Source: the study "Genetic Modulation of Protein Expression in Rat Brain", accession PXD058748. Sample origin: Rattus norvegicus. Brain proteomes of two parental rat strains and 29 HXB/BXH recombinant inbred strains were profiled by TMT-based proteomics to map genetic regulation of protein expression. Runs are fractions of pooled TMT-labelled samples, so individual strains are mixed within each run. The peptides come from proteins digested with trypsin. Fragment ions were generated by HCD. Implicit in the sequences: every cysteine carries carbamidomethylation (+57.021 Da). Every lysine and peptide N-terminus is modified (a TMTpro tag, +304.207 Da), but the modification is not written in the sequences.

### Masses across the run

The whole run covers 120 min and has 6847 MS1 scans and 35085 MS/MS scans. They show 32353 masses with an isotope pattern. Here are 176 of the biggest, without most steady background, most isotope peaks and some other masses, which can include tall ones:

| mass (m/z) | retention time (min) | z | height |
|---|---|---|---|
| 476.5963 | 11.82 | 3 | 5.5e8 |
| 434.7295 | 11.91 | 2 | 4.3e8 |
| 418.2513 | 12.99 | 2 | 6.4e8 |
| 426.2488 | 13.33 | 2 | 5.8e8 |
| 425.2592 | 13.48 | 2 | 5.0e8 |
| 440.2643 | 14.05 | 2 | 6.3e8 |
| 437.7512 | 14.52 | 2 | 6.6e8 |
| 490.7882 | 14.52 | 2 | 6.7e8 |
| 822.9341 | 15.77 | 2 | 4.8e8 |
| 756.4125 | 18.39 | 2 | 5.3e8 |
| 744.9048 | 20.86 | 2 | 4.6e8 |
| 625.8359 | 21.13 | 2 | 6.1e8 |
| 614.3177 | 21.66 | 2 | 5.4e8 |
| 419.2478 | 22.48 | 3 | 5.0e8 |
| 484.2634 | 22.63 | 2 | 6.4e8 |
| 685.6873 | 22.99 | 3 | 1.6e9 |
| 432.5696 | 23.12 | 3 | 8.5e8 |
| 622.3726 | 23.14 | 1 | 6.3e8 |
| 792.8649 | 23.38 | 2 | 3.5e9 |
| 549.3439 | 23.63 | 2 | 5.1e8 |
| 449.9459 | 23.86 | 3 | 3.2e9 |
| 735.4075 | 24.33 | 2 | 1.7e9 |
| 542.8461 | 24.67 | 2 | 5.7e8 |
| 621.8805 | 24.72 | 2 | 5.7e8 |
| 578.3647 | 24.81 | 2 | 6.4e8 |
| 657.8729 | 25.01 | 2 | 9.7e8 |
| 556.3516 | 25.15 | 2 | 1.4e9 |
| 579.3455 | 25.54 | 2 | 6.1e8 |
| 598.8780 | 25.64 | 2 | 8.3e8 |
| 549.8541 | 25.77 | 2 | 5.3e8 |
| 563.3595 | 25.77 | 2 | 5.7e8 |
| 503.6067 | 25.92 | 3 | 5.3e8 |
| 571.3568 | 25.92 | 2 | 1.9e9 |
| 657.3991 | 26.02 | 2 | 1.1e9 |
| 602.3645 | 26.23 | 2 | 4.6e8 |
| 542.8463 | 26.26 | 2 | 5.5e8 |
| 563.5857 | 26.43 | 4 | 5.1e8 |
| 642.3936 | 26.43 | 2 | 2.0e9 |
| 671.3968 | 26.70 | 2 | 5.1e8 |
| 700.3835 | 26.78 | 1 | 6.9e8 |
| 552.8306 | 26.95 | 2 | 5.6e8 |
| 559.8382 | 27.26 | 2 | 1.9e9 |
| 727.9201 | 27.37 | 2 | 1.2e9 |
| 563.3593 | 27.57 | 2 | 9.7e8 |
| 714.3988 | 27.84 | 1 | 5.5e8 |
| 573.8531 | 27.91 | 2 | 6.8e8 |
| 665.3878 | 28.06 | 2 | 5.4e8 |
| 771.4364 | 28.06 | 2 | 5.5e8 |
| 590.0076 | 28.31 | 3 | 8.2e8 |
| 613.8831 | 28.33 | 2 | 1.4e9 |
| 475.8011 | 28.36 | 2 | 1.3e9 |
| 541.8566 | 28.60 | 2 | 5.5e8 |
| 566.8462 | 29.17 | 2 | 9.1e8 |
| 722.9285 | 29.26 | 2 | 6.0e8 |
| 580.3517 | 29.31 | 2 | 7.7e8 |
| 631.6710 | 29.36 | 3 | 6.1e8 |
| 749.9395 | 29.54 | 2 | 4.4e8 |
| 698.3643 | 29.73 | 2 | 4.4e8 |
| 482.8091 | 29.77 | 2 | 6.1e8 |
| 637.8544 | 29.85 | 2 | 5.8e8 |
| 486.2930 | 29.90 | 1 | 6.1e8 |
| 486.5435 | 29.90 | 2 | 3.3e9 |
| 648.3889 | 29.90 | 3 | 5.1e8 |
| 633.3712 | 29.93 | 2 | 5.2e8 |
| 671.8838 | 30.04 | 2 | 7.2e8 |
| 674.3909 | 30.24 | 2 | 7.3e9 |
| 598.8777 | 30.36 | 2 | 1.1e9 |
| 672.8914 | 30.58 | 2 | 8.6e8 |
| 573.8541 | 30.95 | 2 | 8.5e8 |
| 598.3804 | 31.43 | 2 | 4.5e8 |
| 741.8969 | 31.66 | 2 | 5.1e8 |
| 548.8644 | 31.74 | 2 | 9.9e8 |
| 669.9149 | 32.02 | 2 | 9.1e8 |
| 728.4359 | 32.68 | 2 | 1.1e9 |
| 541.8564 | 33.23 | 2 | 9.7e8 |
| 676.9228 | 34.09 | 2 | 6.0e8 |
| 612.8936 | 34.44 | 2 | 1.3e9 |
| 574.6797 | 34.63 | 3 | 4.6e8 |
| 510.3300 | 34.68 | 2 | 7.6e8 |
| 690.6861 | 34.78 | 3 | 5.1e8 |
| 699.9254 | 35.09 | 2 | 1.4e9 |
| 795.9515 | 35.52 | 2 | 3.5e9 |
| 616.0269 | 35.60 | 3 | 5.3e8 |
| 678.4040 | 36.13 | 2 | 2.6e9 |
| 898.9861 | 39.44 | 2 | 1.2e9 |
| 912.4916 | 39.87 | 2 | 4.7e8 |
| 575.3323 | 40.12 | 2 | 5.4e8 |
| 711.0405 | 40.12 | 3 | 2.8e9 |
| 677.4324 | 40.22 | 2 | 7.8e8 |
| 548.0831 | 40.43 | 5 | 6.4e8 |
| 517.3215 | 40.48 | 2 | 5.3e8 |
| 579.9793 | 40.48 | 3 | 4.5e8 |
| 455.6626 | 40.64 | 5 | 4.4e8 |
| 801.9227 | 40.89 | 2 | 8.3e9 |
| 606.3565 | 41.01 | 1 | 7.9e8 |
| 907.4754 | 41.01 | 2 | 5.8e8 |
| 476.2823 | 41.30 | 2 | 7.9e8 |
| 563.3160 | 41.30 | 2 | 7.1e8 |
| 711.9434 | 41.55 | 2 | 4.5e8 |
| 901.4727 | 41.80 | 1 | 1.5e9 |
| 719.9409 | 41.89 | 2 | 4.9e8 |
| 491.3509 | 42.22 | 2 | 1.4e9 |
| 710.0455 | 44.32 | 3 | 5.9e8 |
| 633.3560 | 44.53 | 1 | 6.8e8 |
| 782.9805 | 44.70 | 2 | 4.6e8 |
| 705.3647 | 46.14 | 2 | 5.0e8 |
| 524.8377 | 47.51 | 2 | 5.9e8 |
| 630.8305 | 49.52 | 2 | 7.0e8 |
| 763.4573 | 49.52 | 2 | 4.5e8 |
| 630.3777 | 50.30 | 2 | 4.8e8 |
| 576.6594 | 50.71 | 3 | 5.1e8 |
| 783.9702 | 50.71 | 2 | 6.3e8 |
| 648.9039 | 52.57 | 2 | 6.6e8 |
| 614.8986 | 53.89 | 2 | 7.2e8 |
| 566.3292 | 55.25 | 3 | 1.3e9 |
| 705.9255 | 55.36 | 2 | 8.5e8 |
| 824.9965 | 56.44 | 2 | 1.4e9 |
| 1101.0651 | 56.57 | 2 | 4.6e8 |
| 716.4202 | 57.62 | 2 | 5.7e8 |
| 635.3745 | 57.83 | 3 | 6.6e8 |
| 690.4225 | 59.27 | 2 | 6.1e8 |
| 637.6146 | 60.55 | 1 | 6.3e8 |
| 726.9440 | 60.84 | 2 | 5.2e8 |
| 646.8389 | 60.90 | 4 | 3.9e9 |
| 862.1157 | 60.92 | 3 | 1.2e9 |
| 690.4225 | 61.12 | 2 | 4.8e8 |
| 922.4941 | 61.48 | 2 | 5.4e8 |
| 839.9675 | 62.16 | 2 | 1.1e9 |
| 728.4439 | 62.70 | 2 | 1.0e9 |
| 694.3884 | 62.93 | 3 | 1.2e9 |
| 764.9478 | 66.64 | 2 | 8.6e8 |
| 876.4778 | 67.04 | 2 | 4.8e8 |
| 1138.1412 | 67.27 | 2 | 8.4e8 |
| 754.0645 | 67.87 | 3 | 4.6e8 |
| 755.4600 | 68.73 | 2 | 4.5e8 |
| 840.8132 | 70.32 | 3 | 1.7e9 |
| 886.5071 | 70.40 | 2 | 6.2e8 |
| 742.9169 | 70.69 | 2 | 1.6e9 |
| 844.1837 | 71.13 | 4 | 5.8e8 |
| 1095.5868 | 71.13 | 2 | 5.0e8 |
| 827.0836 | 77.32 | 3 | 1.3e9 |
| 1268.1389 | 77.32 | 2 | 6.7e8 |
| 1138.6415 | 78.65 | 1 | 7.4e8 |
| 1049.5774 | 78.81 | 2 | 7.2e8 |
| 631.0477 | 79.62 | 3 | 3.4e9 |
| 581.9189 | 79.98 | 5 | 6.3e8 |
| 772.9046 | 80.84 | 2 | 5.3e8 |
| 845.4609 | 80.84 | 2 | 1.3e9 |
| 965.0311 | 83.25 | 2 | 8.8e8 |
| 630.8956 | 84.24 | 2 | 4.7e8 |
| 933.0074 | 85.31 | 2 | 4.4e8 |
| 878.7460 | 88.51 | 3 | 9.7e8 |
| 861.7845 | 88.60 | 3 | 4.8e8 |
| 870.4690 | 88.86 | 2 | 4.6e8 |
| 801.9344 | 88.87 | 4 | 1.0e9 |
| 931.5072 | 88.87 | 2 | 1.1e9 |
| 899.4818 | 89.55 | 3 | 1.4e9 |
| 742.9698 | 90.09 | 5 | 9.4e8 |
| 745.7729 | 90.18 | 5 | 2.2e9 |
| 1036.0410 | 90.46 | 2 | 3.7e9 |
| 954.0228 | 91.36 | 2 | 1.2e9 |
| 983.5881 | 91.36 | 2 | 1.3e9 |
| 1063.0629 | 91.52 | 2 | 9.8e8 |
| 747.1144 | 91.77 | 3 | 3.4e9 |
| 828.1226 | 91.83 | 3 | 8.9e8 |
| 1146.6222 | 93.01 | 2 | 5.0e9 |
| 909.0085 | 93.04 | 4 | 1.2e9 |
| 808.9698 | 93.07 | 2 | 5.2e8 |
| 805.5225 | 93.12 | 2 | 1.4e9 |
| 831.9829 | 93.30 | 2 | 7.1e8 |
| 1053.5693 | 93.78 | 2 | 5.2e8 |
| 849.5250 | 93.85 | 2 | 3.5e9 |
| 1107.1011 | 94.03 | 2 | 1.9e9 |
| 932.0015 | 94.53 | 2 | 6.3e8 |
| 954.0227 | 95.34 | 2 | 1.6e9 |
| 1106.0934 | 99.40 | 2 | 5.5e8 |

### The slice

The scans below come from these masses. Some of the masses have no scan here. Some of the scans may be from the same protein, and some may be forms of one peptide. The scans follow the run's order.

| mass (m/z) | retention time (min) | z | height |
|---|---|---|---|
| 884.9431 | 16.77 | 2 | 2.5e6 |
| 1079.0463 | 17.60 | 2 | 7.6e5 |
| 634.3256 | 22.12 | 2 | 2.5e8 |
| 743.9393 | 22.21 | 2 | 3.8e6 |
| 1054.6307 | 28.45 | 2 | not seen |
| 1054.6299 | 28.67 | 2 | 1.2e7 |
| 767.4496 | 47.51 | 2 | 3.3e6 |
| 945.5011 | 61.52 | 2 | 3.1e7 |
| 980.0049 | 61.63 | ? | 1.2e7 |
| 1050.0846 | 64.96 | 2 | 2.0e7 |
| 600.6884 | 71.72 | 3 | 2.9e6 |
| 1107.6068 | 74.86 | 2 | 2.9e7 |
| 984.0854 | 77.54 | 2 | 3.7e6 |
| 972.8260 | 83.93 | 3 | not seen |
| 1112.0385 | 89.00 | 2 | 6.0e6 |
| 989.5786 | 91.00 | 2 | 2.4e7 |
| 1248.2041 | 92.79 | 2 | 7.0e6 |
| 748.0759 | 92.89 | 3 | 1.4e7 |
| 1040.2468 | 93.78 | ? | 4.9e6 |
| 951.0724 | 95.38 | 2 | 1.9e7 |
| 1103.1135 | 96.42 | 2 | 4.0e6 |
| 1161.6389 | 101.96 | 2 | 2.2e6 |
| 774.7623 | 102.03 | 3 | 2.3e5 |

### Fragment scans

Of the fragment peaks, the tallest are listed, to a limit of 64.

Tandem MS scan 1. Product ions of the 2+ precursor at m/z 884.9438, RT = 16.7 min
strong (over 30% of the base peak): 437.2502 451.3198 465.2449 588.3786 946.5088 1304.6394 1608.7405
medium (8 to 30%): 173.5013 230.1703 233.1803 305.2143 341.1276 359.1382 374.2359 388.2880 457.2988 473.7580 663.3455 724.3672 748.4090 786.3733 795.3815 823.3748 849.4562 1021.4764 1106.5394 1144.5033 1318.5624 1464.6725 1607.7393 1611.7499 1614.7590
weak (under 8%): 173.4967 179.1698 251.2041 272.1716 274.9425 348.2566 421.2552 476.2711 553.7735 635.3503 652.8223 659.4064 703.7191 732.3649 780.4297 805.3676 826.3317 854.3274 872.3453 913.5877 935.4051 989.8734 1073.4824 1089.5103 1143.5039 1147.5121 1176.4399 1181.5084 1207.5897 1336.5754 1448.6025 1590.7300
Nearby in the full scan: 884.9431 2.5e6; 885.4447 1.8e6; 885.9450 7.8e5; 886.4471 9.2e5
Top candidate: CPTCPTCHK
Reliability: 99%
From: Ig gamma-2B chain C region (Igh-1a, P20761)
Matched peaks: 305.2143 -> whole tag, 341.1276 -> internal PTC-H2O, 359.1382 -> internal PTC, 437.2502 -> a1, 451.3198 -> y1, 465.2449 -> b1, 473.7580 -> y5++, 553.7735 -> y6++, 588.3786 -> y2, 635.3503 -> a3, 652.8223 -> y8++, 663.3455 -> b3, 748.4090 -> y3, 795.3815 -> a4, 805.3676 -> b4-H2O, 823.3748 -> b4, 849.4562 -> y4, 946.5088 -> y5, 1021.4764 -> b6, 1089.5103 -> y6-NH3, 1106.5394 -> y6, 1181.5084 -> b7, 1207.5897 -> y7, 1304.6394 -> y8, 1318.5624 -> b8

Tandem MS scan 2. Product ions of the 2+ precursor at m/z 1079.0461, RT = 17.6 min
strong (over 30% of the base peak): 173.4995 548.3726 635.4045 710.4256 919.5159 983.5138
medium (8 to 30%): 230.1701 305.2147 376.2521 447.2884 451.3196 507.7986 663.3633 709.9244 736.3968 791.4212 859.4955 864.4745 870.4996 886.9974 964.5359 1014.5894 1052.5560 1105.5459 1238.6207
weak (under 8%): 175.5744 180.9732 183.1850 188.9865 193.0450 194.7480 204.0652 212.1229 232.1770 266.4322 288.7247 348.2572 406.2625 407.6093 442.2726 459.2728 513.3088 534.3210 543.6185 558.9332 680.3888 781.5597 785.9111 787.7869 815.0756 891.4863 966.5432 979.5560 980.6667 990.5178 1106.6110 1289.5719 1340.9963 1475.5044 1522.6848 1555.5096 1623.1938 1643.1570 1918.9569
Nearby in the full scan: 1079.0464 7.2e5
Top candidate: AASEQQADTSGGDSPK
Reliability: 99%
From: Forkhead box protein K1 (Foxk1, D3ZU55)
Matched peaks: 305.2147 -> whole tag, 348.2572 -> a1, 376.2521 -> b1, 447.2884 -> b2, 451.3196 -> y1, 534.3210 -> b3, 548.3726 -> y2, 635.4045 -> y3, 663.3633 -> b4, 791.4212 -> b5, 864.4745 -> y6, 990.5178 -> b7, 1052.5560 -> y8, 1105.5459 -> b8, 1238.6207 -> y10, 1522.6848 -> b13

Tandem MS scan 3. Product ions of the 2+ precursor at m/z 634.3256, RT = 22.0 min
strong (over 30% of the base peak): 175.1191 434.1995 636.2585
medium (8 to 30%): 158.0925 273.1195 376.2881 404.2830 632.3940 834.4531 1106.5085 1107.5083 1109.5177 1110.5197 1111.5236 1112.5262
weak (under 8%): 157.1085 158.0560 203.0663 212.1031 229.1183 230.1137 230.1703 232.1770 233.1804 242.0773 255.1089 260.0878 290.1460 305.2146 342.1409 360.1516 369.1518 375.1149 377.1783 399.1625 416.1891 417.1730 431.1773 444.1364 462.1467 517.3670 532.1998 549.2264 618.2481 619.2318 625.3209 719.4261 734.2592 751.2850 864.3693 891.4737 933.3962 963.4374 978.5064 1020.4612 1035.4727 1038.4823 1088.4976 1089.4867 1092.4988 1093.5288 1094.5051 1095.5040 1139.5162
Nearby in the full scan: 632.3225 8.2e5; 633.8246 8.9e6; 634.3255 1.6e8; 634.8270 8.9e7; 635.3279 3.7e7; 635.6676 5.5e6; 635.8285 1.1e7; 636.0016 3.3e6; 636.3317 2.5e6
Top candidate: VLDSDGSDR
Reliability: 99%
From: BAR/IMD domain-containing adapter protein 2 (Baiap2, Q6GMN2)
Matched peaks: 157.1085 -> y1-H2O, 158.0925 -> y1-NH3, 175.1191 -> y1, 203.0663 -> internal DS, 229.1183 -> internal LD, 242.0773 -> internal SDG-H2O, 260.0878 -> internal SDG, 273.1195 -> y2-NH3, 290.1460 -> y2, 305.2146 -> whole tag, 360.1516 -> y3-NH3, 375.1149 -> internal DSDG, 376.2881 -> a1, 377.1783 -> y3, 404.2830 -> b1, 416.1891 -> y4-H2O, 417.1730 -> y4-NH3, 431.1773 -> internal LDSD, 434.1995 -> y4, 517.3670 -> b2, 532.1998 -> y5-NH3, 549.2264 -> y5, 618.2481 -> y6-H2O, 619.2318 -> y6-NH3, 625.3209 -> precursor-H2O++, 632.3940 -> b3, 636.2585 -> y6, 719.4261 -> b4, 734.2592 -> y7-NH3, 751.2850 -> y7, 834.4531 -> b5, 864.3693 -> y8, 891.4737 -> b6, 978.5064 -> b7, 1093.5288 -> b8

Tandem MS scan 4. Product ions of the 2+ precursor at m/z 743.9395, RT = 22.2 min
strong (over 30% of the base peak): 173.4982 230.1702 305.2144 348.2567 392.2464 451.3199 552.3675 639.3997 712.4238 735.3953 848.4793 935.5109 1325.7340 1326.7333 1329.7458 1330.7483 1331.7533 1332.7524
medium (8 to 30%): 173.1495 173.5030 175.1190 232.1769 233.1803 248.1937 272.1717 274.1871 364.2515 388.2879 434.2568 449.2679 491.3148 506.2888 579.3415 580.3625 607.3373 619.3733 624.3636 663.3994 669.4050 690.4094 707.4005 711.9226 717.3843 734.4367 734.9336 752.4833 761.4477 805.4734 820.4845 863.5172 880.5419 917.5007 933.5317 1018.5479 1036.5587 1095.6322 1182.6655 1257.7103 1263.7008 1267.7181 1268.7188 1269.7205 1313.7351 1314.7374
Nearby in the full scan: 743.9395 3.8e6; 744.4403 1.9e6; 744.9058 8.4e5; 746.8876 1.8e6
Top candidate: SGGTQISTK
Reliability: 99%
From: FAT atypical cadherin 1 (Fat1, A0A8I6AQL3)
Matched peaks: 305.2144 -> whole tag, 364.2515 -> a1, 392.2464 -> b1, 449.2679 -> b2, 451.3199 -> y1, 506.2888 -> b3, 552.3675 -> y2, 579.3415 -> a4, 607.3373 -> b4, 639.3997 -> y3, 707.4005 -> a5, 717.3843 -> b5-H2O, 734.9336 -> precursor-H2O++, 735.3953 -> b5, 752.4833 -> y4, 820.4845 -> a6, 848.4793 -> b6, 863.5172 -> y5-NH3, 880.5419 -> y5, 917.5007 -> b7-H2O, 935.5109 -> b7, 1018.5479 -> b8-H2O, 1036.5587 -> b8, 1095.6322 -> y8

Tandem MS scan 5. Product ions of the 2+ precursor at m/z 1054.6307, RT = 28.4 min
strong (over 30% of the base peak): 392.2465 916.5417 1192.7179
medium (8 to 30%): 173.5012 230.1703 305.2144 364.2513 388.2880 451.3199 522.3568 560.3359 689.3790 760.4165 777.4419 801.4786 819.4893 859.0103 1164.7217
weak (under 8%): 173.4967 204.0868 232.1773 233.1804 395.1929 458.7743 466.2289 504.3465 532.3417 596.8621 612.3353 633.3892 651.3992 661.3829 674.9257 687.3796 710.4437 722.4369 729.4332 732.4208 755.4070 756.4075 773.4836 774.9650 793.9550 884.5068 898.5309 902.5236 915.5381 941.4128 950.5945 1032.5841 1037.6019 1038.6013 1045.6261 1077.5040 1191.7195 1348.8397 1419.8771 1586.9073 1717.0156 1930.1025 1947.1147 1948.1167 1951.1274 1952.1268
Top candidate: SPAEAKPPAEAK
Reliability: 99%
From: Neurofilament heavy polypeptide (Nefh, P16884)
Matched peaks: 305.2144 -> whole tag, 364.2513 -> a1, 392.2465 -> b1, 395.1929 -> internal PPAE, 451.3199 -> y1, 458.7743 -> y6++, 466.2289 -> internal PPAEA, 504.3465 -> y2-H2O, 522.3568 -> y2, 532.3417 -> a3, 560.3359 -> b3, 596.8621 -> b6++, 633.3892 -> y3-H2O, 651.3992 -> y3, 661.3829 -> a4, 674.9257 -> y7++, 689.3790 -> b4, 710.4437 -> y8++, 722.4369 -> y4, 729.4332 -> b9++, 732.4208 -> a5, 760.4165 -> b5, 774.9650 -> y9++, 793.9550 -> b10++, 801.4786 -> y5-H2O, 819.4893 -> y5, 859.0103 -> y11++, 898.5309 -> y6-H2O, 916.5417 -> y6, 1045.6261 -> precursor-H2O++, 1164.7217 -> a6, 1192.7179 -> b6, 1348.8397 -> y7, 1419.8771 -> y8, 1586.9073 -> b10, 1717.0156 -> y11

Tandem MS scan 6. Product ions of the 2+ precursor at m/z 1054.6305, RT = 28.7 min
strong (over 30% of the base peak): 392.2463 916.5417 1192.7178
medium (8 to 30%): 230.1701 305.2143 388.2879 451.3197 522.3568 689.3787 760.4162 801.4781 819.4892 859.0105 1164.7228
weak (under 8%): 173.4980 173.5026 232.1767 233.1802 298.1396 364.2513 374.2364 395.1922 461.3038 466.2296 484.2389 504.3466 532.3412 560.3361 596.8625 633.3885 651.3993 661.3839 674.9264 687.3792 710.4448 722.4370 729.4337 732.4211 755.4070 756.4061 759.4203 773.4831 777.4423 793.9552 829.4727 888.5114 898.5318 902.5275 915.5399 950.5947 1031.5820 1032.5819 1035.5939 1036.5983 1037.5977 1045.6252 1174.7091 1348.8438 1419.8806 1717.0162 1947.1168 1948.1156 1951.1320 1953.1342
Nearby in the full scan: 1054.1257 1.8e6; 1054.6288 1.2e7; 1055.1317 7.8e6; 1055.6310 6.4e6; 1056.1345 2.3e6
Same precursor as scan 5 and at about the same time. Recurring here: that scan's y5, y6, y7, y7++, y8, y8++, y11 and y11++.
Top candidate: SPAEAKPPAEAK
Reliability: 99%
From: Neurofilament heavy polypeptide (Nefh, P16884)
Matched peaks: 298.1396 -> internal PAE, 305.2143 -> whole tag, 364.2513 -> a1, 392.2463 -> b1, 395.1922 -> internal PPAE, 451.3197 -> y1, 461.3038 -> a2, 466.2296 -> internal PPAEA, 504.3466 -> y2-H2O, 522.3568 -> y2, 532.3412 -> a3, 560.3361 -> b3, 596.8625 -> b6++, 633.3885 -> y3-H2O, 651.3993 -> y3, 661.3839 -> a4, 674.9264 -> y7++, 689.3787 -> b4, 710.4448 -> y8++, 722.4370 -> y4, 729.4337 -> b9++, 732.4211 -> a5, 760.4162 -> b5, 793.9552 -> b10++, 801.4781 -> y5-H2O, 819.4892 -> y5, 829.4727 -> b11++, 859.0105 -> y11++, 898.5318 -> y6-H2O, 916.5417 -> y6, 1045.6252 -> precursor-H2O++, 1164.7228 -> a6, 1174.7091 -> b6-H2O, 1192.7178 -> b6, 1348.8438 -> y7, 1419.8806 -> y8, 1717.0162 -> y11

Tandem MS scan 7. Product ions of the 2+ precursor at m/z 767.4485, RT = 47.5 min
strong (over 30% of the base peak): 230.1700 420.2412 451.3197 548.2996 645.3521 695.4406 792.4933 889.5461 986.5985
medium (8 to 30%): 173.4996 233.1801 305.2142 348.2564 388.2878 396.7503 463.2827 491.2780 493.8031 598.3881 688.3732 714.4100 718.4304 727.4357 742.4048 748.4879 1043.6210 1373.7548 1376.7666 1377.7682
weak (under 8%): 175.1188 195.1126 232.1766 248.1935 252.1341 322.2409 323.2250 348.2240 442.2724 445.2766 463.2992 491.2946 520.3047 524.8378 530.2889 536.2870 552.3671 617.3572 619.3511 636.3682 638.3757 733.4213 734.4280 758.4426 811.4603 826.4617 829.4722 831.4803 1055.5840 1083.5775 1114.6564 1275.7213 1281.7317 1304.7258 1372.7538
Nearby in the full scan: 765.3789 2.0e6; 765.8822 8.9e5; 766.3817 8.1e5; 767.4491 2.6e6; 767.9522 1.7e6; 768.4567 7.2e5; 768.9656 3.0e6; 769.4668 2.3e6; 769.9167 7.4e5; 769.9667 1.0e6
Top candidate: DAGPPPPFK
Reliability: 99%
From: Semaphorin-4G (Sema4g, A6JHH1)
Matched peaks: 195.1126 -> internal PP, 252.1341 -> internal GPP, 305.2142 -> whole tag, 396.7503 -> y4++, 420.2412 -> b1, 445.2766 -> y5++, 451.3197 -> y1, 463.2827 -> a2, 491.2780 -> b2, 493.8031 -> y6++, 520.3047 -> a3, 530.2889 -> b3-H2O, 536.2870 -> internal PPPPF, 548.2996 -> b3, 598.3881 -> y2, 617.3572 -> a4, 645.3521 -> b4, 695.4406 -> y3, 714.4100 -> a5, 742.4048 -> b5, 758.4426 -> precursor-H2O++, 792.4933 -> y4, 889.5461 -> y5, 986.5985 -> y6, 1043.6210 -> y7, 1055.5840 -> a8, 1083.5775 -> b8, 1114.6564 -> y8

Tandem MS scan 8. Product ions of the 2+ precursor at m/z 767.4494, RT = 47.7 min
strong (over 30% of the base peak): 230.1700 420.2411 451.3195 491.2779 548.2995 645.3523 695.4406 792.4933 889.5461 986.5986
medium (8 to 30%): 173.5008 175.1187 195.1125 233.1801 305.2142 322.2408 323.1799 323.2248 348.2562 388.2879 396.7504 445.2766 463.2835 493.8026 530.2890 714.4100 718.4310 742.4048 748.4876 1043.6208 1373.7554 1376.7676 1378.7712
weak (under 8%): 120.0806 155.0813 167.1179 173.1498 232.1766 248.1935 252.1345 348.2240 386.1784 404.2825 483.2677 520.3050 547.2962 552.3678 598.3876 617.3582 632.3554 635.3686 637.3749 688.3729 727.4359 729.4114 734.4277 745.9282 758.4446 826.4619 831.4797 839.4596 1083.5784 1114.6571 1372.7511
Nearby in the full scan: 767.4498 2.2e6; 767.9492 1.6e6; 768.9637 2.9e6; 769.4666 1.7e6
The same precursor as scan 7 and at about the same time. The peaks in common include that scan's y4, y4++, y5, y5++, y6, y6++, y7 and y8.
Top candidate: DAGPPPPFK
Reliability: 99%
From: Semaphorin-4G (Sema4g, A6JHH1)
Matched peaks: 120.0806 -> immonium F, 155.0813 -> internal GP, 167.1179 -> internal PP-CO, 195.1125 -> internal PP, 252.1345 -> internal GPP, 305.2142 -> whole tag, 396.7504 -> y4++, 420.2411 -> b1, 445.2766 -> y5++, 451.3195 -> y1, 463.2835 -> a2, 491.2779 -> b2, 493.8026 -> y6++, 520.3050 -> a3, 530.2890 -> b3-H2O, 548.2995 -> b3, 598.3876 -> y2, 617.3582 -> a4, 645.3523 -> b4, 695.4406 -> y3, 714.4100 -> a5, 742.4048 -> b5, 758.4446 -> precursor-H2O++, 792.4933 -> y4, 839.4596 -> b6, 889.5461 -> y5, 986.5986 -> y6, 1043.6208 -> y7, 1083.5784 -> b8, 1114.6571 -> y8

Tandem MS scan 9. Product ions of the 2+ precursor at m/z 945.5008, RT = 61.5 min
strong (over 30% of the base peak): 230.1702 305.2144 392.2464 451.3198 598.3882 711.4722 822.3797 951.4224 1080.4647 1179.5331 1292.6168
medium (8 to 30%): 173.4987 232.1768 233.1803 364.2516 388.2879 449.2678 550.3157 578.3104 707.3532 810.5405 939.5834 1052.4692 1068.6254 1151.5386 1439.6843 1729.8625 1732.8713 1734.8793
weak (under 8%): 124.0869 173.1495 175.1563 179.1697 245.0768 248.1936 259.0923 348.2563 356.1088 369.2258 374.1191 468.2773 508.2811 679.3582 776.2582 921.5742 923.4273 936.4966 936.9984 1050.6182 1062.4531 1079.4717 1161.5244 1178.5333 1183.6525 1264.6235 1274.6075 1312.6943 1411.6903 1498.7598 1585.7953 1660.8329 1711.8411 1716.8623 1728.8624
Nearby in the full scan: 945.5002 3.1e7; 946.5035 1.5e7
Top candidate: SGEEDEEVLFK
Reliability: 99%
From: E3 SUMO-protein ligase RanBP2 (Ranbp2, A0A8I5YC36)
Matched peaks: 245.0768 -> internal ED, 259.0923 -> internal EE, 305.2144 -> whole tag, 356.1088 -> internal EED-H2O, 364.2516 -> a1, 374.1191 -> internal EED, 392.2464 -> b1, 449.2678 -> b2, 451.3198 -> y1, 550.3157 -> a3, 578.3104 -> b3, 598.3882 -> y2, 679.3582 -> a4, 707.3532 -> b4, 711.4722 -> y3, 810.5405 -> y4, 822.3797 -> b5, 921.5742 -> y5-H2O, 923.4273 -> a6, 936.4966 -> precursor-H2O++, 936.9984 -> precursor-NH3++, 939.5834 -> y5, 951.4224 -> b6, 1050.6182 -> y6-H2O, 1052.4692 -> a7, 1062.4531 -> b7-H2O, 1068.6254 -> y6, 1080.4647 -> b7, 1151.5386 -> a8, 1161.5244 -> b8-H2O, 1179.5331 -> b8, 1183.6525 -> y7, 1264.6235 -> a9, 1274.6075 -> b9-H2O, 1292.6168 -> b9, 1312.6943 -> y8, 1411.6903 -> a10, 1439.6843 -> b10, 1498.7598 -> y10

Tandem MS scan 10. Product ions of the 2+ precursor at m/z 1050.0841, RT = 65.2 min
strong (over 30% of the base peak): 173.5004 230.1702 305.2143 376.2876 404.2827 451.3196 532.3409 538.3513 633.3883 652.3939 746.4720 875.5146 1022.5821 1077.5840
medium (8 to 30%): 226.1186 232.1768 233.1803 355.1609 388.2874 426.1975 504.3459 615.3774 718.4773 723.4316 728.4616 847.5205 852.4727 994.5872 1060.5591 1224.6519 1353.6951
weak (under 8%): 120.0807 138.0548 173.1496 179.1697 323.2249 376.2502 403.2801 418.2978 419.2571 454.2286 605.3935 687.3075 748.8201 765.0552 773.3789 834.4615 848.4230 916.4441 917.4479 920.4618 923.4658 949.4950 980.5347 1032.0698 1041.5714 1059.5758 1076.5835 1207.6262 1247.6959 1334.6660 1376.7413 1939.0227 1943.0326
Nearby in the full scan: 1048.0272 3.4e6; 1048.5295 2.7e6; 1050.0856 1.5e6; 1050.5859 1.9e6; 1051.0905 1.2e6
Top candidate: VQTLEFPQEANSK
Reliability: 99%
From: small monomeric GTPase (Rab33a, D3ZCU8)
Matched peaks: 120.0807 -> immonium F, 226.1186 -> internal PQ, 305.2143 -> whole tag, 355.1609 -> internal PQE, 376.2876 -> a1, 404.2827 -> b1, 426.1975 -> internal PQEA, 451.3196 -> y1, 504.3459 -> a2, 532.3409 -> b2, 538.3513 -> y2, 605.3935 -> a3, 615.3774 -> b3-H2O, 633.3883 -> b3, 652.3939 -> y3, 718.4773 -> a4, 723.4316 -> y4, 728.4616 -> b4-H2O, 746.4720 -> b4, 834.4615 -> y5-H2O, 847.5205 -> a5, 852.4727 -> y5, 875.5146 -> b5, 980.5347 -> y6, 994.5872 -> a6, 1022.5821 -> b6, 1041.5714 -> precursor-NH3++, 1059.5758 -> y7-H2O, 1060.5591 -> y7-NH3, 1077.5840 -> y7, 1207.6262 -> y8-NH3, 1224.6519 -> y8, 1247.6959 -> b8, 1353.6951 -> y9, 1376.7413 -> b9

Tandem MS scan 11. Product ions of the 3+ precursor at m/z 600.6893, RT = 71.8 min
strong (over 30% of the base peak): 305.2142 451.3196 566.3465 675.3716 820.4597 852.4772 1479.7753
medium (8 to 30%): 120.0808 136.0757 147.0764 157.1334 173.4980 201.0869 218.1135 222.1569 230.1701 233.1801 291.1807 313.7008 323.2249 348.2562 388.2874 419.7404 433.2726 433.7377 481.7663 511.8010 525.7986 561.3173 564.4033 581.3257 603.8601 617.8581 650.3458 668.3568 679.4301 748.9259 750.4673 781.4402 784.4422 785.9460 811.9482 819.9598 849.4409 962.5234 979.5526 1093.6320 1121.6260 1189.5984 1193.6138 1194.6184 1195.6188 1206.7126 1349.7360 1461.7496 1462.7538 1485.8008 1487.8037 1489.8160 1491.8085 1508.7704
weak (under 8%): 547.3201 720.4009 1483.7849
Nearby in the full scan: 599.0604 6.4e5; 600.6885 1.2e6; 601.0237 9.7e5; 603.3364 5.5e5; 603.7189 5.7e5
Top candidate: FREELAALDK
Reliability: 95%
From: Polyunsaturated fatty acid lipoxygenase ALOX15 (Alox15, Q02759)
Matched peaks: 120.0808 -> immonium F, 305.2142 -> whole tag, 433.7377 -> b4++, 451.3196 -> y1, 481.7663 -> b5-NH3++, 525.7986 -> b6++, 561.3173 -> b7++, 566.3465 -> y2, 617.8581 -> b8++, 675.3716 -> b9++, 679.4301 -> y3, 720.4009 -> b3-NH3, 750.4673 -> y4, 849.4409 -> b4-NH3, 962.5234 -> b5-NH3, 979.5526 -> b5, 1093.6320 -> a7, 1121.6260 -> b7, 1349.7360 -> b9

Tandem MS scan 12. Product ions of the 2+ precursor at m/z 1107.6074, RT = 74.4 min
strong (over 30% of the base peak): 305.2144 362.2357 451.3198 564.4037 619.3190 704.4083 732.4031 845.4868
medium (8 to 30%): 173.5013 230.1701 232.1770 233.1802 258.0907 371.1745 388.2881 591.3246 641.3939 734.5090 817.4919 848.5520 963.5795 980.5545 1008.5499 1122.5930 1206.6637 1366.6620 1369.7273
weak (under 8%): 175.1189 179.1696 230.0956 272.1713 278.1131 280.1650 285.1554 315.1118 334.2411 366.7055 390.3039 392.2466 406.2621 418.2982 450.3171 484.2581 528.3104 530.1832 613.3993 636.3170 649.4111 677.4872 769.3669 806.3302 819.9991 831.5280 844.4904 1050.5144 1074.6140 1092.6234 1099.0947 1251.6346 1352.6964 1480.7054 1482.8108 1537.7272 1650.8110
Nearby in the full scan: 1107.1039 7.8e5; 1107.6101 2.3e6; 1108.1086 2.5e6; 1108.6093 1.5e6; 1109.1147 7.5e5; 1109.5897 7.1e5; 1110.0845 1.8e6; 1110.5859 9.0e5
Top candidate: GPCIIYNEDNGIIK
Reliability: 99%
From: Large ribosomal subunit protein uL4 (Rpl4, P50878)
Matched peaks: 230.0956 -> internal PC-CO, 258.0907 -> internal PC, 278.1131 -> internal YN, 285.1554 -> internal NGI, 305.2144 -> whole tag, 334.2411 -> a1, 362.2357 -> b1, 371.1745 -> internal PCI, 451.3198 -> y1, 484.2581 -> internal PCII, 564.4037 -> y2, 591.3246 -> a3, 619.3190 -> b3, 677.4872 -> y3, 704.4083 -> a4, 732.4031 -> b4, 734.5090 -> y4, 817.4919 -> a5, 831.5280 -> y5-NH3, 845.4868 -> b5, 848.5520 -> y5, 963.5795 -> y6, 980.5545 -> a6, 1008.5499 -> b6, 1074.6140 -> y7-H2O, 1092.6234 -> y7, 1099.0947 -> precursor-NH3++, 1122.5930 -> b7, 1206.6637 -> y8, 1251.6346 -> b8, 1352.6964 -> y9-NH3, 1366.6620 -> b9, 1369.7273 -> y9, 1480.7054 -> b10, 1482.8108 -> y10, 1537.7272 -> b11, 1650.8110 -> b12

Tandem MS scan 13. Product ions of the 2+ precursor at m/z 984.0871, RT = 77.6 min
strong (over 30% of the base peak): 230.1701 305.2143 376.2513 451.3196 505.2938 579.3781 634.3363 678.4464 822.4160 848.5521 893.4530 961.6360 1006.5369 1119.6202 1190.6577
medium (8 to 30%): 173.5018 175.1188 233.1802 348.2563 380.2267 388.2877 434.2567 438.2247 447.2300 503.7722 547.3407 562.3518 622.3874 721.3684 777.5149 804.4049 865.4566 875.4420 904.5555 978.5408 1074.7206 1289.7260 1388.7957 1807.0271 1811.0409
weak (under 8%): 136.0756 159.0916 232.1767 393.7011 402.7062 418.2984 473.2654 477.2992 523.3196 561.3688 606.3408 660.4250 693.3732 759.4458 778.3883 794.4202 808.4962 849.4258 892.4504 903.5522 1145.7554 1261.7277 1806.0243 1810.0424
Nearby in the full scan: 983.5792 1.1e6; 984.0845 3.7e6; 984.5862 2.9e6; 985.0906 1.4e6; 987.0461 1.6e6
Top candidate: AEESTAIIAVVQK
Reliability: 99%
From: Rho GTPase activating protein 6 (Arhgap6, A0A8I6AAE4)
Matched peaks: 305.2143 -> whole tag, 348.2563 -> a1, 376.2513 -> b1, 451.3196 -> y1, 477.2992 -> a2, 505.2938 -> b2, 561.3688 -> y2-H2O, 562.3518 -> y2-NH3, 579.3781 -> y2, 606.3408 -> a3, 634.3363 -> b3, 678.4464 -> y3, 693.3732 -> a4, 721.3684 -> b4, 777.5149 -> y4, 794.4202 -> a5, 804.4049 -> b5-H2O, 822.4160 -> b5, 848.5521 -> y5, 865.4566 -> a6, 875.4420 -> b6-H2O, 893.4530 -> b6, 961.6360 -> y6, 978.5408 -> a7, 1006.5369 -> b7, 1074.7206 -> y7, 1119.6202 -> b8, 1145.7554 -> y8, 1190.6577 -> b9, 1261.7277 -> a10, 1289.7260 -> b10, 1388.7957 -> b11

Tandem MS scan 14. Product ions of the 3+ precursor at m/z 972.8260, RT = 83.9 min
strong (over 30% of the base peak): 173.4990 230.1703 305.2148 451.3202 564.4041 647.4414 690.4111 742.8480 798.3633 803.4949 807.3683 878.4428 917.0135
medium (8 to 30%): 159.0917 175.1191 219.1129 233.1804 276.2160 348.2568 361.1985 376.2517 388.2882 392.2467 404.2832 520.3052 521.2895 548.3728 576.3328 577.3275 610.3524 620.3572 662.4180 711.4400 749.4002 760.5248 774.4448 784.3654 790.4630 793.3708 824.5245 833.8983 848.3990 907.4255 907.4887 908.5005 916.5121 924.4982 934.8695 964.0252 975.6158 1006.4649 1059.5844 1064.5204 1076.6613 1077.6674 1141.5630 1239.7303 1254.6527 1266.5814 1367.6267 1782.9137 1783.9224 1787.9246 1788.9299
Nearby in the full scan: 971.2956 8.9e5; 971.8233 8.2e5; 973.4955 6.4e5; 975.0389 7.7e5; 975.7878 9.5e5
Top candidate: SEVEEWSDM[Oxidation]YTVTSQLM[Oxidation]LK
Reliability: 90%
From: Cell adhesion molecule 1 (Cadm1, Q6AYP5)
Matched peaks: 159.0917 -> immonium W, 305.2148 -> whole tag, 392.2467 -> b1, 451.3202 -> y1, 520.3052 -> y6++, 521.2895 -> b2, 564.4041 -> y2, 620.3572 -> b3, 647.4414 -> y3-CH4SO, 711.4400 -> y3, 749.4002 -> b4, 760.5248 -> y4-CH4SO, 824.5245 -> y4, 878.4428 -> b5, 975.6158 -> y6-CH4SO, 1064.5204 -> b6, 1076.6613 -> y7-CH4SO, 1077.6674 -> y7-CH4SO M+1, 1239.7303 -> y8, 1266.5814 -> b8, 1788.9299 -> y13-CH4SO

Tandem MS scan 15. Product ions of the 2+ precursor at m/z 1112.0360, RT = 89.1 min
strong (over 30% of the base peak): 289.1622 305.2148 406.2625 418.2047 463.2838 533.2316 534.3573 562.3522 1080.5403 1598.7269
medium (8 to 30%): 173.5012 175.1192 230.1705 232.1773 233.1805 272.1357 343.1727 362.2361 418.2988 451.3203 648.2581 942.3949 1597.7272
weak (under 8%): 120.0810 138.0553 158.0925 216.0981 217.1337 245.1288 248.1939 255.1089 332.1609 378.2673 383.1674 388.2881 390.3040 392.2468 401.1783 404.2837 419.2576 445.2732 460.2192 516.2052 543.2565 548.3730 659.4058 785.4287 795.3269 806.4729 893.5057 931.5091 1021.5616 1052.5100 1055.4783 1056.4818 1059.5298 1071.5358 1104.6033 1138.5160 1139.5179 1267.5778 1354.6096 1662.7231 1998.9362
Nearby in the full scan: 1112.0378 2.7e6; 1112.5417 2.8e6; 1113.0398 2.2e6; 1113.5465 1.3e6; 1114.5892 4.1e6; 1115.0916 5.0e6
Top candidate: TGVPFSQM[Oxidation]IFFDDENR
Reliability: 99%
From: Magnesium-dependent phosphatase 1 (Mdp1, D4A4U3)
Matched peaks: 120.0810 -> immonium F, 158.0925 -> y1-NH3, 175.1192 -> y1, 216.0981 -> internal SQ, 217.1337 -> internal PF-CO, 245.1288 -> internal PF, 272.1357 -> y2-NH3, 289.1622 -> y2, 305.2148 -> whole tag, 332.1609 -> internal PFS, 378.2673 -> a1, 401.1783 -> y3-NH3, 406.2625 -> b1, 418.2047 -> y3, 445.2732 -> b2-H2O, 460.2192 -> internal PFSQ, 463.2838 -> b2, 516.2052 -> y4-NH3, 533.2316 -> y4, 534.3573 -> a3, 562.3522 -> b3, 648.2581 -> y5, 659.4058 -> b4, 795.3269 -> y6, 806.4729 -> b5, 893.5057 -> b6, 942.3949 -> y7, 1021.5616 -> b7, 1055.4783 -> y8, 1056.4818 -> y8 M+1, 1104.6033 -> b8-CH4SO, 1138.5160 -> y9-CH4SO, 1139.5179 -> y9-CH4SO M+1, 1597.7272 -> y13-CH4SO

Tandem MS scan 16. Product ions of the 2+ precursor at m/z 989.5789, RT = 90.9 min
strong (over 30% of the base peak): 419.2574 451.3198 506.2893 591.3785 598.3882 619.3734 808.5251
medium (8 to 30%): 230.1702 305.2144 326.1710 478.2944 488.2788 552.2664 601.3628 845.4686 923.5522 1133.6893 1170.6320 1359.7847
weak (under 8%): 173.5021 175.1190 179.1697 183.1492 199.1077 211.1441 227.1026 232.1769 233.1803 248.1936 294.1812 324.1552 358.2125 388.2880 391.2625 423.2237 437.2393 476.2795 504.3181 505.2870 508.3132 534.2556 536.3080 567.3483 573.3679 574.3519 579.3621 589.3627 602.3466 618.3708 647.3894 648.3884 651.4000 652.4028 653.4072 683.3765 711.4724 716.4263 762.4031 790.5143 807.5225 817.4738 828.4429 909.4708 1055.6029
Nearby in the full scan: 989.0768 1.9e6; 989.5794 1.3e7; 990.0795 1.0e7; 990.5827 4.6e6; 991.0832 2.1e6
Top candidate: NSIPEPIDPLFK
Reliability: 99%
From: E3 SUMO-protein ligase RanBP2 (Ranbp2, A0A8I5YC36)
Matched peaks: 183.1492 -> internal IP-CO, 199.1077 -> internal PE-CO, 211.1441 -> internal IP, 227.1026 -> internal PE, 305.2144 -> whole tag, 324.1552 -> internal PEP, 326.1710 -> internal PID, 358.2125 -> internal PLF, 391.2625 -> a1, 419.2574 -> b1, 423.2237 -> internal PIDP, 437.2393 -> internal IPEP, 451.3198 -> y1, 478.2944 -> a2, 488.2788 -> b2-H2O, 506.2893 -> b2, 536.3080 -> internal PIDPL, 552.2664 -> internal PEPID, 567.3483 -> y7++, 591.3785 -> a3, 598.3882 -> y2, 601.3628 -> b3-H2O, 602.3466 -> b3-NH3, 619.3734 -> b3, 683.3765 -> internal PIDPLF, 711.4724 -> y3, 716.4263 -> b4, 790.5143 -> y4-H2O, 808.5251 -> y4, 817.4738 -> a5, 828.4429 -> b5-NH3, 845.4686 -> b5, 923.5522 -> y5, 1055.6029 -> b7, 1133.6893 -> y7, 1170.6320 -> b8, 1359.7847 -> y9

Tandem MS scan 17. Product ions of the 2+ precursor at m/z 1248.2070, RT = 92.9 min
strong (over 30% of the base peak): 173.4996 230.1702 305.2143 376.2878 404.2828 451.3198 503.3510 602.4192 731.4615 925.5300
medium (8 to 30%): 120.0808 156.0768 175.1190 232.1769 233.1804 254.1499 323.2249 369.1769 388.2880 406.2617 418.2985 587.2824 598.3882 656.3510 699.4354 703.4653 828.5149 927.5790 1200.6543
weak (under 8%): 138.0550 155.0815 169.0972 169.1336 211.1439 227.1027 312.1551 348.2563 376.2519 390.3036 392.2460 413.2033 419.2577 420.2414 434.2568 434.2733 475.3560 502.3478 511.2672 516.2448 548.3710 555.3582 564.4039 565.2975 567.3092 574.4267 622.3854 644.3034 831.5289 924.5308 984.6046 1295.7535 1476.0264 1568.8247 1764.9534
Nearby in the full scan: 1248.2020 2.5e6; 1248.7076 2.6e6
Top candidate: VVVEPVGPVDFQPETFK
Reliability: 99%
From: Large ribosomal subunit protein mL37 (Mrpl37, Q6AXT0)
Matched peaks: 120.0808 -> immonium F, 155.0815 -> internal GP, 227.1027 -> internal EP, 254.1499 -> internal PVG, 305.2143 -> whole tag, 312.1551 -> internal PVD, 369.1769 -> internal GPVD, 376.2878 -> a1, 404.2828 -> b1, 451.3198 -> y1, 475.3560 -> a2, 503.3510 -> b2, 565.2975 -> internal PVGPVD, 574.4267 -> a3, 587.2824 -> internal PVDFQ, 598.3882 -> y2, 602.4192 -> b3, 699.4354 -> y3, 703.4653 -> a4, 731.4615 -> b4, 828.5149 -> b5, 925.5300 -> y5, 927.5790 -> b6, 984.6046 -> b7, 1200.6543 -> y7, 1295.7535 -> b10, 1568.8247 -> y11, 1764.9534 -> y13

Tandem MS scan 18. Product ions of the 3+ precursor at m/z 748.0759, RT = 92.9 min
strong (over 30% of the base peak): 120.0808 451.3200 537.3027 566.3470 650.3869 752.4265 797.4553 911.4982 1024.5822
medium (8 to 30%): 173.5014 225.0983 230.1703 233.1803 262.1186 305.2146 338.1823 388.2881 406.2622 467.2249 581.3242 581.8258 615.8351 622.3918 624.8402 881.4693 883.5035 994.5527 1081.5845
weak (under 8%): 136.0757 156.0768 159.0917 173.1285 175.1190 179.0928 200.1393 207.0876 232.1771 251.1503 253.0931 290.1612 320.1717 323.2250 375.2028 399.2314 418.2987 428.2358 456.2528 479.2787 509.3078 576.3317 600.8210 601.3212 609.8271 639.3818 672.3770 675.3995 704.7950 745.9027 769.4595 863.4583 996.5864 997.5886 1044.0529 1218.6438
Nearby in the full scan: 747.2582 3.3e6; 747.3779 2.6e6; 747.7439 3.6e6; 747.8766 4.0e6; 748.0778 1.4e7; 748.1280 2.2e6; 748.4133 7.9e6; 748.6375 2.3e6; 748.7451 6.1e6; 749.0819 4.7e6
Top candidate: TMLFNIHSLEWDK
Reliability: 99%
From: Glycerol kinase (Gk, Q63060)
Matched peaks: 120.0808 -> immonium F, 159.0917 -> immonium W, 207.0876 -> internal HS-H2O, 225.0983 -> internal HS, 251.1503 -> internal IH, 262.1186 -> internal FN, 305.2146 -> whole tag, 320.1717 -> internal IHS-H2O, 338.1823 -> internal IHS, 375.2028 -> internal LFN, 406.2622 -> b1, 451.3200 -> y1, 467.2249 -> internal HSLE, 509.3078 -> a2, 537.3027 -> b2, 566.3470 -> y2, 581.3242 -> b7++, 581.8258 -> b7++ M+1, 600.8210 -> y7-H2O++, 601.3212 -> y7-H2O++ M+1, 609.8271 -> y7++, 615.8351 -> b8-H2O++, 622.3918 -> a3, 624.8402 -> b8++, 650.3869 -> b3, 672.3770 -> b9-H2O++, 745.9027 -> b10++, 752.4265 -> y3, 769.4595 -> a4, 797.4553 -> b4, 863.4583 -> y4-H2O, 881.4693 -> y4, 883.5035 -> a5, 911.4982 -> b5, 994.5527 -> y5, 996.5864 -> a6, 997.5886 -> a6 M+1, 1024.5822 -> b6, 1081.5845 -> y6, 1218.6438 -> y7

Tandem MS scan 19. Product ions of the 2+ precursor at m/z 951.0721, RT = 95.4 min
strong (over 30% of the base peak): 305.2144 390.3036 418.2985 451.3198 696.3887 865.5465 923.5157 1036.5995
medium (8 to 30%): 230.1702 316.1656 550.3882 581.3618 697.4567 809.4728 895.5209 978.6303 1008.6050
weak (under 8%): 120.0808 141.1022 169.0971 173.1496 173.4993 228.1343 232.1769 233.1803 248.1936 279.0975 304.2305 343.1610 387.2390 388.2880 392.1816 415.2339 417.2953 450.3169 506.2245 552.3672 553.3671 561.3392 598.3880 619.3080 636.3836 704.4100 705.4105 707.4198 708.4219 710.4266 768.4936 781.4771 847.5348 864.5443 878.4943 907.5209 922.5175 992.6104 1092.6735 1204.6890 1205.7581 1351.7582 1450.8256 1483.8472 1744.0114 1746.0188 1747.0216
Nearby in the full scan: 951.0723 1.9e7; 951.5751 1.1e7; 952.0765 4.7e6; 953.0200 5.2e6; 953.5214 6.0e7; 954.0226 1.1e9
Top candidate: IYDLNIPAFVK
Reliability: 99%
From: Cytoplasmic protein (Nck2, A6INR5)
Matched peaks: 120.0808 -> immonium F, 141.1022 -> internal PA-CO, 169.0971 -> internal PA, 228.1343 -> internal LN, 279.0975 -> internal YD, 305.2144 -> whole tag, 316.1656 -> internal PAF, 343.1610 -> internal DLN, 390.3036 -> a1, 392.1816 -> internal YDL, 415.2339 -> internal PAFV, 418.2985 -> b1, 451.3198 -> y1, 506.2245 -> internal YDLN, 550.3882 -> y2, 553.3671 -> a2, 581.3618 -> b2, 696.3887 -> b3, 697.4567 -> y3, 768.4936 -> y4, 781.4771 -> a4, 809.4728 -> b4, 865.5465 -> y5, 895.5209 -> a5, 923.5157 -> b5, 978.6303 -> y6, 1008.6050 -> a6, 1036.5995 -> b6, 1092.6735 -> y7, 1204.6890 -> b8, 1205.7581 -> y8, 1351.7582 -> b9, 1450.8256 -> b10, 1483.8472 -> y10

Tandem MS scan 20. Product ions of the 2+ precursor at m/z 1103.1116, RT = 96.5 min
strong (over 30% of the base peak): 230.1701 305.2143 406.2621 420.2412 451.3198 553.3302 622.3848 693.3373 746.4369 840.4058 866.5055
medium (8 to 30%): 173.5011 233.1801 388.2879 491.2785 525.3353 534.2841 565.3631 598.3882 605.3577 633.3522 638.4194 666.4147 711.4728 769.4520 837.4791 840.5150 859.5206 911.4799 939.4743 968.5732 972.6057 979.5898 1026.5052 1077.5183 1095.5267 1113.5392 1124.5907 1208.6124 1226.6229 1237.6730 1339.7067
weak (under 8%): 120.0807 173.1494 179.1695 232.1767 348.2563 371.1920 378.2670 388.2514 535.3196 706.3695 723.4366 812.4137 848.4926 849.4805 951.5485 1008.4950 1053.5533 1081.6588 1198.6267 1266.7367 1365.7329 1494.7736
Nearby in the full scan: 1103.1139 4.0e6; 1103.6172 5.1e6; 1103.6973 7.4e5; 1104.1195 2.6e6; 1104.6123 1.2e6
Top candidate: DASDFVSSLLPFGNK
Reliability: 90%
From: Rho GTPase activating protein 6 (Arhgap6, A0A8I6AAE4)
Matched peaks: 120.0807 -> immonium F, 305.2143 -> whole tag, 420.2412 -> b1, 451.3198 -> y1, 491.2785 -> b2, 565.3631 -> y2, 605.3577 -> y3-NH3, 622.3848 -> y3, 693.3373 -> b4, 769.4520 -> y4, 812.4137 -> a5, 840.4058 -> b5, 849.4805 -> y5-NH3, 866.5055 -> y5, 911.4799 -> a6, 939.4743 -> b6, 979.5898 -> y6, 1008.4950 -> b7-H2O, 1026.5052 -> b7, 1095.5267 -> b8-H2O, 1113.5392 -> b8, 1198.6267 -> a9, 1208.6124 -> b9-H2O, 1226.6229 -> b9, 1266.7367 -> y9, 1339.7067 -> b10

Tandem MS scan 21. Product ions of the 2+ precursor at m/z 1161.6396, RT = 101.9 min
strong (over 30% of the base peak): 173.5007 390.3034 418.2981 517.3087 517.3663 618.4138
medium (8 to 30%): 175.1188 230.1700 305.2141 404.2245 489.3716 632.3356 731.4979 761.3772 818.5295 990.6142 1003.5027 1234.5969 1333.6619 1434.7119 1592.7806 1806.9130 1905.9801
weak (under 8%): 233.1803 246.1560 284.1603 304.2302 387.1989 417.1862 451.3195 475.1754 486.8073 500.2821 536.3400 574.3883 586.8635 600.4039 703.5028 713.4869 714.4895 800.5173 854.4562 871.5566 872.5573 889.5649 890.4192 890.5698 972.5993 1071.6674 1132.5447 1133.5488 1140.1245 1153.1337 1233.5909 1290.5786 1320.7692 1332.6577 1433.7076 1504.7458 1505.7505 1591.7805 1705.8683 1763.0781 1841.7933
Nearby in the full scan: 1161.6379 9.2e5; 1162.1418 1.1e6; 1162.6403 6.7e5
Top candidate: LVTLSATVTELEEDLGTAR
Reliability: 99%
From: PTPRF interacting protein alpha 4 (Ppfia4, A0A8I5ZQL8)
Matched peaks: 175.1188 -> y1, 246.1560 -> y2, 305.2141 -> whole tag, 387.1989 -> y4-NH3, 390.3034 -> a1, 404.2245 -> y4, 418.2981 -> b1, 489.3716 -> a2, 500.2821 -> y5-NH3, 517.3087 -> y5, 517.3663 -> b2, 600.4039 -> b3-H2O, 618.4138 -> b3, 632.3356 -> y6, 703.5028 -> a4, 713.4869 -> b4-H2O, 731.4979 -> b4, 761.3772 -> y7, 800.5173 -> b5-H2O, 818.5295 -> b5, 871.5566 -> b6-H2O, 872.5573 -> b6-H2O M+1, 889.5649 -> b6, 890.4192 -> y8, 972.5993 -> b7-H2O, 990.6142 -> b7, 1003.5027 -> y9, 1071.6674 -> b8-H2O, 1132.5447 -> y10, 1133.5488 -> y10 M+1, 1153.1337 -> precursor-NH3++, 1233.5909 -> y11, 1332.6577 -> y12, 1433.7076 -> y13, 1434.7119 -> y13 M+1, 1504.7458 -> y14, 1591.7805 -> y15

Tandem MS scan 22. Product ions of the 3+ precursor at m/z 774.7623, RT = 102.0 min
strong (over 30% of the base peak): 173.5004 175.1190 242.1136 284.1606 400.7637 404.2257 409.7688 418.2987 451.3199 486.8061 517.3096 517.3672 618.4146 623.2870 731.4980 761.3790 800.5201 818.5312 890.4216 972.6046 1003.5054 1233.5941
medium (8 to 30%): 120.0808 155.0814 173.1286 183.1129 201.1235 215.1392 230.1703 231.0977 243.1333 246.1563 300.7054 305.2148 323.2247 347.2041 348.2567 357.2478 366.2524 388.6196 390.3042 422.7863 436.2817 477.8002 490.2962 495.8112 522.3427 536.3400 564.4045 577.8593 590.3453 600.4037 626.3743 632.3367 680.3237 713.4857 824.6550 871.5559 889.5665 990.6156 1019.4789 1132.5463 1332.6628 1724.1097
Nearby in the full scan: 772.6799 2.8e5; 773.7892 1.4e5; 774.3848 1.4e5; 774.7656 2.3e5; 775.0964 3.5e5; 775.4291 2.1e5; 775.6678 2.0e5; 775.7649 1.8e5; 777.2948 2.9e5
The same neutral mass as scan 21, at another charge and at about the same time. Recurring here: scan 21's y5, y6, y7, y8, y9, y10, y11 and y12.
Top candidate: LVTLSATVTELEEDLGTAR
Reliability: 99%
From: PTPRF interacting protein alpha 4 (Ppfia4, A0A8I5ZQL8)
Matched peaks: 173.1286 -> internal VT-CO, 175.1190 -> y1, 183.1129 -> internal VT-H2O, 201.1235 -> internal VT, 215.1392 -> internal TL, 231.0977 -> internal TE, 243.1333 -> internal EL, 246.1563 -> y2, 305.2148 -> whole tag, 347.2041 -> y3, 390.3042 -> a1, 404.2257 -> y4, 418.2987 -> b1, 517.3096 -> y5, 517.3672 -> b2, 600.4037 -> b3-H2O, 618.4146 -> b3, 632.3367 -> y6, 713.4857 -> b4-H2O, 731.4980 -> b4, 761.3790 -> y7, 800.5201 -> b5-H2O, 818.5312 -> b5, 871.5559 -> b6-H2O, 889.5665 -> b6, 890.4216 -> y8, 972.6046 -> b7-H2O, 990.6156 -> b7, 1003.5054 -> y9, 1132.5463 -> y10, 1233.5941 -> y11, 1332.6628 -> y12

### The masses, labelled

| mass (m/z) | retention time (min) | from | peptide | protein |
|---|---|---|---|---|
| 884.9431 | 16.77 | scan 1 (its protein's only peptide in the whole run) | CPTCPTCHK | Igh-1a (rests on one peptide) |
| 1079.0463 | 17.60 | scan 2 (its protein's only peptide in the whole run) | AASEQQADTSGGDSPK | Foxk1 (rests on one peptide) |
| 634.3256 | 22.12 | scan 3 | VLDSDGSDR | Baiap2 |
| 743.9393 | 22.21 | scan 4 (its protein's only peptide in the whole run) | SGGTQISTK | Fat1 (rests on one peptide) |
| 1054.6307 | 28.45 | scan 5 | SPAEAKPPAEAK | Nefh |
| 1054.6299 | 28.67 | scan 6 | SPAEAKPPAEAK | Nefh |
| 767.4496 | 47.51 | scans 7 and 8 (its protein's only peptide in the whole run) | DAGPPPPFK | Sema4g (rests on one peptide) |
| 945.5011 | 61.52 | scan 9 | SGEEDEEVLFK | Ranbp2 |
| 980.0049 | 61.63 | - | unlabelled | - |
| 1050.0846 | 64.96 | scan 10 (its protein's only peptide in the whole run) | VQTLEFPQEANSK | Rab33a (rests on one peptide) |
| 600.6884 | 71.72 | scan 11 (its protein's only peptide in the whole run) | FREELAALDK | Alox15 (rests on one peptide) |
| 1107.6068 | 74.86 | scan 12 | GPCIIYNEDNGIIK | Rpl4 |
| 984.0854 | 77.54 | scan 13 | AEESTAIIAVVQK | Arhgap6 |
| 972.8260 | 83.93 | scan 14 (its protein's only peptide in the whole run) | SEVEEWSDM[Oxidation]YTVTSQLM[Oxidation]LK | Cadm1 (rests on one peptide) |
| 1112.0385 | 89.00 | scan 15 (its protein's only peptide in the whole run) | TGVPFSQM[Oxidation]IFFDDENR | Mdp1 (rests on one peptide) |
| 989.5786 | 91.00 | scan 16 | NSIPEPIDPLFK | Ranbp2 |
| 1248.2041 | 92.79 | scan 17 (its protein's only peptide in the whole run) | VVVEPVGPVDFQPETFK | Mrpl37 (rests on one peptide) |
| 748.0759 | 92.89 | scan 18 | TMLFNIHSLEWDK | Gk |
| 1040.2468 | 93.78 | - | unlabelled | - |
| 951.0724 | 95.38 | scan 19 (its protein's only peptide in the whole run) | IYDLNIPAFVK | Nck2 (rests on one peptide) |
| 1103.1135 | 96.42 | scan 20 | DASDFVSSLLPFGNK | Arhgap6 |
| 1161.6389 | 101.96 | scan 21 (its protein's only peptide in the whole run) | LVTLSATVTELEEDLGTAR | Ppfia4 (rests on one peptide) |
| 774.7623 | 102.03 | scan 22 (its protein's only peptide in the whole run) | LVTLSATVTELEEDLGTAR | Ppfia4 (rests on one peptide) |

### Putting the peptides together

- Scans 9 and 16: 2 peptides of E3 SUMO-protein ligase RanBP2 (Ranbp2, A0A8I5YC36). These scans cover residues 620-631 and 2815-2825 of its 3114 residues.
- Scans 13 and 20: 2 peptides of Rho GTPase activating protein 6 (Arhgap6, A0A8I6AAE4). These scans cover residues 306-320 and 580-592 of its 985 residues.